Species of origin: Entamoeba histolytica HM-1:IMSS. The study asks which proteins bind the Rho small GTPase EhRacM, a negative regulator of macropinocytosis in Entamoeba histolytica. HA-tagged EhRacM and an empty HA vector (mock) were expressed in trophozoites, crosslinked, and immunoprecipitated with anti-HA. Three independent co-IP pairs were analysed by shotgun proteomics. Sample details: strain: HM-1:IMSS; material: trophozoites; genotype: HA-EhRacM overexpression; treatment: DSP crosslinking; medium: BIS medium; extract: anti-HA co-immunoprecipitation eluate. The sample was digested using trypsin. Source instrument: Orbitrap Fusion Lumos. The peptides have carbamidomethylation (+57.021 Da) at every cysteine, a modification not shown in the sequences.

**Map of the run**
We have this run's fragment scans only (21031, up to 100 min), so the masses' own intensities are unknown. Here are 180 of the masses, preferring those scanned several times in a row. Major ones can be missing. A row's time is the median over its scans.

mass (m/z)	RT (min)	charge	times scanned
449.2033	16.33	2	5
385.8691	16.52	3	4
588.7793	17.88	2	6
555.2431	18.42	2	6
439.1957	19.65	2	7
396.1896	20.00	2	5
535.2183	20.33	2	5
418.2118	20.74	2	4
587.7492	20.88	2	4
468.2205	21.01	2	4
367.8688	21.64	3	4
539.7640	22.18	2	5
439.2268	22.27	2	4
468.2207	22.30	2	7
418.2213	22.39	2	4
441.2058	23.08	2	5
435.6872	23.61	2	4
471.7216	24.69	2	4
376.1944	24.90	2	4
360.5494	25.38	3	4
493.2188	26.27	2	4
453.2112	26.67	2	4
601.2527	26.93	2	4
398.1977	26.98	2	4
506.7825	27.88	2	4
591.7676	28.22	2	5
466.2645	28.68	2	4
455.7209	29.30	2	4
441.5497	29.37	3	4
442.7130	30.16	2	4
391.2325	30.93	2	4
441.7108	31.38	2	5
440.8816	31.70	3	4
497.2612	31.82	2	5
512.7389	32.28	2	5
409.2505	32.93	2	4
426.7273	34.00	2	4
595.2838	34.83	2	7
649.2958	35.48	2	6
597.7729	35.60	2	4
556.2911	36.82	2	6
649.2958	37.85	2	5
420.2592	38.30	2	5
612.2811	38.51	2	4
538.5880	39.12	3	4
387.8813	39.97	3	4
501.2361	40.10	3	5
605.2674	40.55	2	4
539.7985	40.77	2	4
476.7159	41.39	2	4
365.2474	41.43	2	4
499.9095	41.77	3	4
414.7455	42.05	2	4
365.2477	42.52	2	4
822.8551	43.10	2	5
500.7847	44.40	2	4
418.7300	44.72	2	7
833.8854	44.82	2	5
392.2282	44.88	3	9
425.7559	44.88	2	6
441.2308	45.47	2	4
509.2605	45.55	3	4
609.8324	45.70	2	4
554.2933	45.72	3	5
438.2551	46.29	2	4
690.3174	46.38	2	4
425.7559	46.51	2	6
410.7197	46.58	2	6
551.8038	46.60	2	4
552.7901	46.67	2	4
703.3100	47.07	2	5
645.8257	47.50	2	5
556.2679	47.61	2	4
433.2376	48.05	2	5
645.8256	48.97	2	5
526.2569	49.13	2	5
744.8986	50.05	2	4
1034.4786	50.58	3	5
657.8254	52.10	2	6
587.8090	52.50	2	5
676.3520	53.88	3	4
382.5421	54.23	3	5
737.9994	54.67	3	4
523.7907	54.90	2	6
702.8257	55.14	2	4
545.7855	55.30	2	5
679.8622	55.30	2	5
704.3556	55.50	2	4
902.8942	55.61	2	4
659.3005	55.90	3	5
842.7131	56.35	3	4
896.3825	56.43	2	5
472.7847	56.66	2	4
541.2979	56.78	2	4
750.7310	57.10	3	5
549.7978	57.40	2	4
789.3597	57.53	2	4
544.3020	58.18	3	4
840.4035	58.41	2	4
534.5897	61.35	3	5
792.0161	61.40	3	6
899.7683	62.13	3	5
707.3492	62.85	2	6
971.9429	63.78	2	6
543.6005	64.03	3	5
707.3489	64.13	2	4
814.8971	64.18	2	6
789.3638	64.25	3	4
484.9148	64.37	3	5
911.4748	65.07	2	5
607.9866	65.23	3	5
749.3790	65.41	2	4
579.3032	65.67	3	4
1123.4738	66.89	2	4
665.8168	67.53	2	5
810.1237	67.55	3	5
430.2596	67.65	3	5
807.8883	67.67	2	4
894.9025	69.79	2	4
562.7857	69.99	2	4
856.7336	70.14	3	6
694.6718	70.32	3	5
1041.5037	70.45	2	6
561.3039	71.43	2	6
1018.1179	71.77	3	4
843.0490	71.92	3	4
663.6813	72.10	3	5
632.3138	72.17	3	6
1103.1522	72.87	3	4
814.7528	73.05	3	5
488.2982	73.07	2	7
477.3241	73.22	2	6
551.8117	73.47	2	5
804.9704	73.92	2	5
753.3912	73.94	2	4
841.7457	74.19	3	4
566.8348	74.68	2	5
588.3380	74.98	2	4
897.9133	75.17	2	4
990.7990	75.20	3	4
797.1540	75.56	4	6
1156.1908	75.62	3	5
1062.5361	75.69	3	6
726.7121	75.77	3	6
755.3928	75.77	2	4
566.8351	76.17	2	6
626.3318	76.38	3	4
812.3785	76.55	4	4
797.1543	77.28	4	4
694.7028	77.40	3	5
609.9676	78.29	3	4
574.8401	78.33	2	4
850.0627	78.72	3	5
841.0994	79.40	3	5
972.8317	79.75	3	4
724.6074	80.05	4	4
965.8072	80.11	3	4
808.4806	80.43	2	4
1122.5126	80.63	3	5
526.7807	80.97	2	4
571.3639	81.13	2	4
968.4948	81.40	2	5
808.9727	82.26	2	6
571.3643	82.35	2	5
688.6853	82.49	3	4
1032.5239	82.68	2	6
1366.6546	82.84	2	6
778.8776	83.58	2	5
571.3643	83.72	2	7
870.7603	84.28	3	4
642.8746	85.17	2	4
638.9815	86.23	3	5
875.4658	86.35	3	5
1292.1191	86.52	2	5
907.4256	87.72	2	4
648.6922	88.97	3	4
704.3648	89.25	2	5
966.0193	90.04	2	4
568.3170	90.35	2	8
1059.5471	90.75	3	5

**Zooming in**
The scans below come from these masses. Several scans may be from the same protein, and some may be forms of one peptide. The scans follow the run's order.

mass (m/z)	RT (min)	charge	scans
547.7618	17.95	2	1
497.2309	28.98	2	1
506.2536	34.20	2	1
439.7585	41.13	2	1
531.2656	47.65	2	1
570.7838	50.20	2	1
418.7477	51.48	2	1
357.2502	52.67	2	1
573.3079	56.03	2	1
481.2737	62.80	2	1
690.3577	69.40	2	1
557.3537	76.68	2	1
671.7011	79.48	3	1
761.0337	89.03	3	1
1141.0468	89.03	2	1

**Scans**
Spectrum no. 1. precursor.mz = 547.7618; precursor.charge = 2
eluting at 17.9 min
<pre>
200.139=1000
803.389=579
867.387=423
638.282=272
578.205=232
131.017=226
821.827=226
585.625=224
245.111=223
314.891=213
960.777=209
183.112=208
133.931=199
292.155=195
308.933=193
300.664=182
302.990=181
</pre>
Best candidate: NITQDQM[Oxidation]TK, probability 75% / another sequence or form, probability 25%
Ion assignments: 200.139 a2 | 638.282 y5 | 803.389 y7-CH4SO | 867.387 y7

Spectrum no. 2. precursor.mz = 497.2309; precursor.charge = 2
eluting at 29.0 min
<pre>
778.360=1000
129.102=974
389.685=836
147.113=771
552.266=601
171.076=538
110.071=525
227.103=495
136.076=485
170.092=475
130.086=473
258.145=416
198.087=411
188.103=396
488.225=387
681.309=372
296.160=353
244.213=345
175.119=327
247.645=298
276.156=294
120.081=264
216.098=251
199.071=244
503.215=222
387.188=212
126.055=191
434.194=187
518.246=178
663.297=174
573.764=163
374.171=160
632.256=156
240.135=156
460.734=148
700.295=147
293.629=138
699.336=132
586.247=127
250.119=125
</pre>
Best candidate: QSPEFEEK, probability 99%
Ion assignments: 120.081 immonium F | 129.102 y1-H2O | 130.086 y1-NH3 | 147.113 y1 | 188.103 a2 | 198.087 b2-H2O | 199.071 b2-NH3 | 216.098 b2 | 227.103 int PE | 258.145 y2-H2O | 276.156 y2 | 374.171 int PEF | 387.188 y3-H2O | 389.685 y6(2+) | 488.225 parent-H2O(2+) | 503.215 int PEFE | 552.266 y4 | 632.256 int PEFEE | 663.297 y5-H2O | 681.309 y5 | 700.295 b6-H2O | 778.360 y6

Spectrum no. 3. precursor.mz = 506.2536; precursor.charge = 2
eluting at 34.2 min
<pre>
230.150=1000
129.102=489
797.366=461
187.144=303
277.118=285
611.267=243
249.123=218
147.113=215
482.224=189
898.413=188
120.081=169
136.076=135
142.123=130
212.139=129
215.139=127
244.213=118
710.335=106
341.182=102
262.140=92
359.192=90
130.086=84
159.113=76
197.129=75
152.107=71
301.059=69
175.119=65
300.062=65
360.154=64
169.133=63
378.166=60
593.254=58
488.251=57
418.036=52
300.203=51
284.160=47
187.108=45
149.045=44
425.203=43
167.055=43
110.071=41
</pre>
Best candidate: LTSVEGYDK, probability 99%
Ion assignments: 129.102 y1-H2O | 130.086 y1-NH3 | 136.076 immonium Y | 147.113 y1 | 187.144 a2 | 197.129 b2-H2O | 215.139 b2 | 262.140 y2 | 284.160 b3-H2O | 425.203 y3 | 482.224 y4 | 593.254 y5-H2O | 611.267 y5 | 710.335 y6 | 797.366 y7 | 898.413 y8

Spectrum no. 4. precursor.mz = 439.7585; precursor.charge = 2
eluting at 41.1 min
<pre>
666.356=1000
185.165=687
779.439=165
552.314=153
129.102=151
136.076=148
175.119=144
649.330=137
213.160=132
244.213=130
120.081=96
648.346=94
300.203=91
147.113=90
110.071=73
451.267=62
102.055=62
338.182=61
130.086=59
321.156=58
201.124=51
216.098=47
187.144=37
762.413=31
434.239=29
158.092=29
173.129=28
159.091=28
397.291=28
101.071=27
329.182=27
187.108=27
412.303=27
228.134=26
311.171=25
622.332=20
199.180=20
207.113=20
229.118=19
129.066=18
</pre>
Best candidate: VINTLYR, probability 99%
Ion assignments: 136.076 immonium Y | 158.092 y1-NH3 | 175.119 y1 | 185.165 a2 | 213.160 b2 | 216.098 int NT | 228.134 int IN | 311.171 int INT-H2O | 321.156 y2-NH3 | 329.182 int INT | 338.182 y2 | 434.239 y3-NH3 | 451.267 y3 | 552.314 y4 | 648.346 y5-H2O | 649.330 y5-NH3 | 666.356 y5 | 762.413 y6-NH3 | 779.439 y6

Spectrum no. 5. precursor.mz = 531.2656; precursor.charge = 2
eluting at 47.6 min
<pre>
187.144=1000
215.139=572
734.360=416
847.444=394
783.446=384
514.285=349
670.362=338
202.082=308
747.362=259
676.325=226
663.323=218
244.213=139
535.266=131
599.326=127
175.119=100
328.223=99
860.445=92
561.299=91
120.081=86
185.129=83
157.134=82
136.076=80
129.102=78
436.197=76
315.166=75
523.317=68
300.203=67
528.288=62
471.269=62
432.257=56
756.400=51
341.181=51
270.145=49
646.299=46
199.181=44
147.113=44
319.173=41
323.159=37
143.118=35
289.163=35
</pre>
Best candidate: SNLADEISGR, probability 99%
Ion assignments: 175.119 y1 | 202.082 b2 | 315.166 b3 | 319.173 y3 | 432.257 y4 | 561.299 y5 | 676.325 y6 | 747.362 y7 | 860.445 y8
Likely also present: TLLAQVM[Oxidation]NR, charge 2, m/z 531.29; its peaks: 215.139 b2 | 289.163 y2 | 328.223 b3 | 436.197 y3 | 535.266 y4 | 663.323 y5 | 734.360 y6 | 847.444 y7

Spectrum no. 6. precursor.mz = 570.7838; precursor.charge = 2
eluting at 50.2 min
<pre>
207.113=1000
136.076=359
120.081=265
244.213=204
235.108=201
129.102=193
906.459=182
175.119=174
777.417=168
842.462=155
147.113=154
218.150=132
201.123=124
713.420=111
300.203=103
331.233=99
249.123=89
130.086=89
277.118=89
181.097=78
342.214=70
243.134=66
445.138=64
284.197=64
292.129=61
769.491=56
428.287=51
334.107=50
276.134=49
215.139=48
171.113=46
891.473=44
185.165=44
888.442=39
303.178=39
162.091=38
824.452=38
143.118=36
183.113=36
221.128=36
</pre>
Best candidate: SFEGM[Oxidation]EILAK, probability 99%
Ion assignments: 120.081 immonium F | 129.102 y1-H2O | 130.086 y1-NH3 | 147.113 y1 | 201.123 y2-NH3 | 207.113 a2 | 215.139 int EI-CO | 218.150 y2 | 235.108 b2 | 243.134 int EI | 249.123 int FE-CO | 277.118 int FE | 331.233 y3 | 334.107 int EGM[Oxidation] | 713.420 y7-CH4SO | 777.417 y7 | 842.462 y8-CH4SO | 888.442 y8-H2O | 906.459 y8

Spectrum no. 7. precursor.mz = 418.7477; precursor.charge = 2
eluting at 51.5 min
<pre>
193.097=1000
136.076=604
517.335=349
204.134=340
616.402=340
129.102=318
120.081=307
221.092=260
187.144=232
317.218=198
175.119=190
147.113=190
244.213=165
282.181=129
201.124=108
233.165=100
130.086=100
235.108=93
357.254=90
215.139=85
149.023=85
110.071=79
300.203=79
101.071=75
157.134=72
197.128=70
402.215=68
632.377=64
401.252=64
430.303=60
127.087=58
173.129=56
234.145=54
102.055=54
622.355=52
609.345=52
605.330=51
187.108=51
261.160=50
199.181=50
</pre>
Best candidate: GYVSLIGK, probability 99%
Ion assignments: 129.102 y1-H2O | 130.086 y1-NH3 | 136.076 immonium Y | 147.113 y1 | 173.129 int SL-CO | 187.108 y2-NH3 | 193.097 a2 | 201.124 int SL | 204.134 y2 | 221.092 b2 | 317.218 y3 | 430.303 y4 | 517.335 y5 | 616.402 y6

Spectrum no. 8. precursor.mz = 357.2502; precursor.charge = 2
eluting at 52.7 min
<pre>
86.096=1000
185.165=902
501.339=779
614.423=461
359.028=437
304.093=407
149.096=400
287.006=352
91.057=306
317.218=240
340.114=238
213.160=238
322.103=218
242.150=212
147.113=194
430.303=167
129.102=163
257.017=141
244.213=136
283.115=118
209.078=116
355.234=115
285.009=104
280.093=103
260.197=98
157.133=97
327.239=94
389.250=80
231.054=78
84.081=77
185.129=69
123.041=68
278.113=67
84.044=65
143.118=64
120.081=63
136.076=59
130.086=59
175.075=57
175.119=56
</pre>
Best candidate: VLAIGLK, probability 98%
Ion assignments: 84.081 immonium K-NH3 | 86.096 immonium L/I | 129.102 y1-H2O | 130.086 y1-NH3 | 147.113 y1 | 157.133 int LA-CO | 185.129 int LA | 185.165 a2 | 213.160 b2 | 242.150 int AIG | 260.197 y2 | 317.218 y3 | 355.234 int LAIG | 430.303 y4 | 501.339 y5 | 614.423 y6

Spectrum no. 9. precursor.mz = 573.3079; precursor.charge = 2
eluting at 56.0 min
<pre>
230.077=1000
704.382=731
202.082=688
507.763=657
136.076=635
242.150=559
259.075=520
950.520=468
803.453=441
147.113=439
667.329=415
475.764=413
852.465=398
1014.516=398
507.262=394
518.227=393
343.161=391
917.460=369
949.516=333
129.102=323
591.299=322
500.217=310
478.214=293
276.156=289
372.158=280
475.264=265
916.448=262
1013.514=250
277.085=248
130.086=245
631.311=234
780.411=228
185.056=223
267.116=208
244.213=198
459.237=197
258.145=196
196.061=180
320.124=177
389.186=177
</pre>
Best candidate: DNLVILSDEK, probability 99%
Ion assignments: 129.102 y1-H2O | 130.086 y1-NH3 | 147.113 y1 | 202.082 a2 | 230.077 b2 | 258.145 y2-H2O | 276.156 y2 | 343.161 b3 | 478.214 y4 | 591.299 y5 | 704.382 y6 | 803.453 y7

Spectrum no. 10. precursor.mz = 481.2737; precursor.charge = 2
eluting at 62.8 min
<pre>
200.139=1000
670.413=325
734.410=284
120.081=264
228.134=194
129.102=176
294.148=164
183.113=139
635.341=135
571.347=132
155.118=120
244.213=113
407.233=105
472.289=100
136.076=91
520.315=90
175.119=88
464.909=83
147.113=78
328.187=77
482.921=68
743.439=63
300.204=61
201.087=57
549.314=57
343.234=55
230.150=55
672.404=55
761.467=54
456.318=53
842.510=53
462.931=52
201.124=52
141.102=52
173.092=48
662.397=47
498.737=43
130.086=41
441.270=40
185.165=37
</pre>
Best candidate: NIVDILM[Oxidation]K, probability 99%
Ion assignments: 129.102 y1-H2O | 130.086 y1-NH3 | 147.113 y1 | 200.139 a2 | 228.134 b2 | 230.150 y2-CH4SO | 294.148 y2 | 328.187 int IVD | 343.234 y3-CH4SO | 407.233 y3 | 441.270 int IVDI | 456.318 y4-CH4SO | 520.315 y4 | 571.347 y5-CH4SO | 635.341 y5 | 670.413 y6-CH4SO | 734.410 y6

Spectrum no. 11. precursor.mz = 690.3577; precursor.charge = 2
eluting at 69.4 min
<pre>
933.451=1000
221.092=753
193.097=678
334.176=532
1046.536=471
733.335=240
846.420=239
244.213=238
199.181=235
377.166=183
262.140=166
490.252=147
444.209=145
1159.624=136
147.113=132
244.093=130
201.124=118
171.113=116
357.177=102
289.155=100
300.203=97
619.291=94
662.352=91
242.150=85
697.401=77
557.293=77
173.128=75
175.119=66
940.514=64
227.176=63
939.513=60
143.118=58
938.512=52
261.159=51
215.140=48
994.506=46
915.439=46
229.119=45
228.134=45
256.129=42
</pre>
Best candidate: GYLISLNEIDDK, probability 99%
Ion assignments: 147.113 y1 | 173.128 int IS-CO | 193.097 a2 | 199.181 int LI-CO | 201.124 int IS | 221.092 b2 | 227.176 int LI | 228.134 int LN | 229.119 int ID | 244.093 int NE | 262.140 y2 | 334.176 b3 | 357.177 int LNE | 377.166 y3 | 444.209 int SLNE | 490.252 y4 | 619.291 y5 | 733.335 y6 | 846.420 y7 | 915.439 y8-H2O | 933.451 y8 | 1046.536 y9 | 1159.624 y10

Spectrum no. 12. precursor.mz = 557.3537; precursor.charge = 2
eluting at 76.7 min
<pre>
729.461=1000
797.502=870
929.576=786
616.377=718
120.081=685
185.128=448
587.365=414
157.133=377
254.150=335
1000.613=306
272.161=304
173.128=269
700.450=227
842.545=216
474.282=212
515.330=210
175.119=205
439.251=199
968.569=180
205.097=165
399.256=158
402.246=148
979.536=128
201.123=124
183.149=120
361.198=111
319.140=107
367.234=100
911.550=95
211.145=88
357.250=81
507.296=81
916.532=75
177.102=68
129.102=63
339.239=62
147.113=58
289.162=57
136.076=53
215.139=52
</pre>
Best candidate: IASILTLINR, probability 99%
Ion assignments: 157.133 a2 | 173.128 int SI-CO | 175.119 y1 | 185.128 b2 | 201.123 int SI | 215.139 int LT | 254.150 b3-H2O | 272.161 b3 | 289.162 y2 | 367.234 b4-H2O | 402.246 y3 | 515.330 y4 | 616.377 y5 | 729.461 y6 | 842.545 y7 | 929.576 y8 | 1000.613 y9
Likely also present: FGNPLIIWR, charge 2, m/z 558.32; its peaks: 205.097 b2 | 319.140 b3 | 361.198 y2 | 474.282 y3 | 587.365 y4 | 700.450 y5 | 797.502 y6 | 911.550 y7 | 968.569 y8

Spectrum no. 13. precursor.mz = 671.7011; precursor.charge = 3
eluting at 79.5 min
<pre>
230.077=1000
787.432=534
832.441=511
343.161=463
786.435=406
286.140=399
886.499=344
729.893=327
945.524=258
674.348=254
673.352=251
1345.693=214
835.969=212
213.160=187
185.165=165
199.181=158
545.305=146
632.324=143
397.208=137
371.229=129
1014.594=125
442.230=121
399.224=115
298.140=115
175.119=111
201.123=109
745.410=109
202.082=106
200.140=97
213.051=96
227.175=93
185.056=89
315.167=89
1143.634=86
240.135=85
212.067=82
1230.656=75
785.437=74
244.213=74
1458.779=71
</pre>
Relative to scan 9, this peptide measures about 867.48 Da heavier. Shared peaks include scan 9's b2 and b3. Shifted by that mass: that scan's y1 to 1014.594 (y8 here), y2 to 1143.634 (y9 here), y4 to 1345.693 (y11 here), y5 to 1458.779 (y12 here).
Best candidate: DNLVILSDEKVLEELQR, probability 99%
Ion assignments: 175.119 y1 | 185.165 int LV-CO | 199.181 int IL-CO | 201.123 int LS | 202.082 a2 | 212.067 b2-H2O | 213.051 b2-NH3 | 213.160 int LV | 227.175 int IL | 230.077 b2 | 315.167 a3 | 343.161 b3 | 442.230 b4 | 545.305 y4 | 673.352 y11(2+) | 674.348 y5 | 729.893 y12(2+) | 786.435 y13(2+) | 787.432 y6 | 835.969 y14(2+) | 886.499 y7 | 1014.594 y8 | 1143.634 y9 | 1345.693 y11 | 1458.779 y12
Likely also present: LGDLLSIVEEGAK, charge 2, m/z 672.38; its peaks: 286.140 b3 | 399.224 b4 | 632.324 y6 | 745.410 y7 | 832.441 y8 | 945.524 y9 | 1230.656 y12

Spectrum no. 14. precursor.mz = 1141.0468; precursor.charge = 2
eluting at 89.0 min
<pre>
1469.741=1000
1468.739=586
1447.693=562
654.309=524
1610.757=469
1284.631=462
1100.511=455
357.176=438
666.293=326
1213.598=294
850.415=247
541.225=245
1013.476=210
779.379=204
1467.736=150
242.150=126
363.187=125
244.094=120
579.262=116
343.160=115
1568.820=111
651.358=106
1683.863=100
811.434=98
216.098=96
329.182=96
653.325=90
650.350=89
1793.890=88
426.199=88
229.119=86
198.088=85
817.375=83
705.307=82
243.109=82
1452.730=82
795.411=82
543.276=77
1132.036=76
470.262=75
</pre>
Best candidate: QSLDNLYYALSYALSSESEK, probability 99%
Ion assignments: 198.088 b2-H2O | 216.098 b2 | 329.182 b3 | 343.160 int LDN | 363.187 y3 | 426.199 b4-H2O | 541.225 b5-NH3 | 579.262 y5 | 653.325 b6-H2O | 654.309 b6-NH3 | 666.293 y6 | 779.379 y7 | 817.375 b7-NH3 | 850.415 y8 | 1013.476 y9 | 1100.511 y10 | 1132.036 parent-H2O(2+) | 1213.598 y11 | 1284.631 y12 | 1447.693 y13 | 1610.757 y14
Likely also present: IDQLQNVPSYDELLNFLEK, charge 2, m/z 1139.59; its peaks: 229.119 b2 | 357.176 b3 | 470.262 b4 | 650.350 y5 | 811.434 b7 | 1467.736 y12

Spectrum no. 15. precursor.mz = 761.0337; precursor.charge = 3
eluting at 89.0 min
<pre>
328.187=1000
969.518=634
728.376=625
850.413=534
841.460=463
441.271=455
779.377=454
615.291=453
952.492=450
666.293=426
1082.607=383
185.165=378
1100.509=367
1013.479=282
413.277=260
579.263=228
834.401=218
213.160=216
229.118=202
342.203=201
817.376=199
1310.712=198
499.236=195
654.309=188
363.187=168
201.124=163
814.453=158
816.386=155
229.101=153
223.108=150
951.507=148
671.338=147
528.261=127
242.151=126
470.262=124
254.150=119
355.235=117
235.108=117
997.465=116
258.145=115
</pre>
The same neutral mass as scan 14, in a different charge state and at about the same time. The peaks in common include scan 14's y3, y5, y6, y7, y8, y9 and y10.
Best candidate: QSLDNLYYALSYALSSESEK, probability 99%
Ion assignments: 258.145 y2-H2O | 363.187 y3 | 579.263 y5 | 654.309 b6-NH3 | 666.293 y6 | 671.338 b6 | 779.377 y7 | 816.386 b7-H2O | 817.376 b7-NH3 | 834.401 b7 | 850.413 y8 | 997.465 b8 | 1013.479 y9 | 1100.509 y10

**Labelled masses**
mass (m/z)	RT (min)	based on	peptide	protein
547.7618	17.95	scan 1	NITQDQM[Oxidation]TK (uncertain)	Ral GTPase-activating protein subunit alpha/beta N-terminal domain-containing protein (C4M7F4), if the peptide is right
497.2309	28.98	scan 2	QSPEFEEK	Ral GTPase-activating protein subunit alpha/beta N-terminal domain-containing protein (C4M7F4)
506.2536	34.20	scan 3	LTSVEGYDK	Ral GTPase-activating protein subunit alpha/beta N-terminal domain-containing protein (C4M7F4)
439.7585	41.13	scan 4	VINTLYR	Ral GTPase-activating protein subunit alpha/beta N-terminal domain-containing protein (C4M7F4)
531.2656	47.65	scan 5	SNLADEISGR	Ral GTPase-activating protein subunit alpha/beta N-terminal domain-containing protein (C4M7F4)
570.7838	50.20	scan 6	SFEGM[Oxidation]EILAK	Ral GTPase-activating protein subunit alpha/beta N-terminal domain-containing protein (C4M7F4)
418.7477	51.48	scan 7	GYVSLIGK	Ral GTPase-activating protein subunit alpha/beta N-terminal domain-containing protein (C4M7F4)
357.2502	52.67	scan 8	VLAIGLK	Ral GTPase-activating protein subunit alpha/beta N-terminal domain-containing protein (C4M7F4)
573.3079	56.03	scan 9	DNLVILSDEK	Ral GTPase-activating protein subunit alpha/beta N-terminal domain-containing protein (C4M7F4)
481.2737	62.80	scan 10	NIVDILM[Oxidation]K	Ral GTPase-activating protein subunit alpha/beta N-terminal domain-containing protein (C4M7F4)
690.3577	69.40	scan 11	GYLISLNEIDDK	Ral GTPase-activating protein subunit alpha/beta N-terminal domain-containing protein (C4M7F4)
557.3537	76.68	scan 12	IASILTLINR	Ral GTPase-activating protein subunit alpha/beta N-terminal domain-containing protein (C4M7F4)
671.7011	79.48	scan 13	DNLVILSDEKVLEELQR	Ral GTPase-activating protein subunit alpha/beta N-terminal domain-containing protein (C4M7F4)
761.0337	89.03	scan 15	QSLDNLYYALSYALSSESEK	Ral GTPase-activating protein subunit alpha/beta N-terminal domain-containing protein (C4M7F4)
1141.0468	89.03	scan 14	QSLDNLYYALSYALSSESEK	Ral GTPase-activating protein subunit alpha/beta N-terminal domain-containing protein (C4M7F4)

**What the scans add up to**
- Scans 2, 3, 4, 5, 6, 7, 8, 9, 10, 11, 12, 13, 14 and 15: 13 peptides of Ral GTPase-activating protein subunit alpha/beta N-terminal domain-containing protein (EHI_166480, C4M7F4). These scans cover residues 194-210, 379-423, 469-476, 500-509, 644-652, 705-712, 761-772 and 790-806 of its 1150 residues. Scan 1 may belong here too.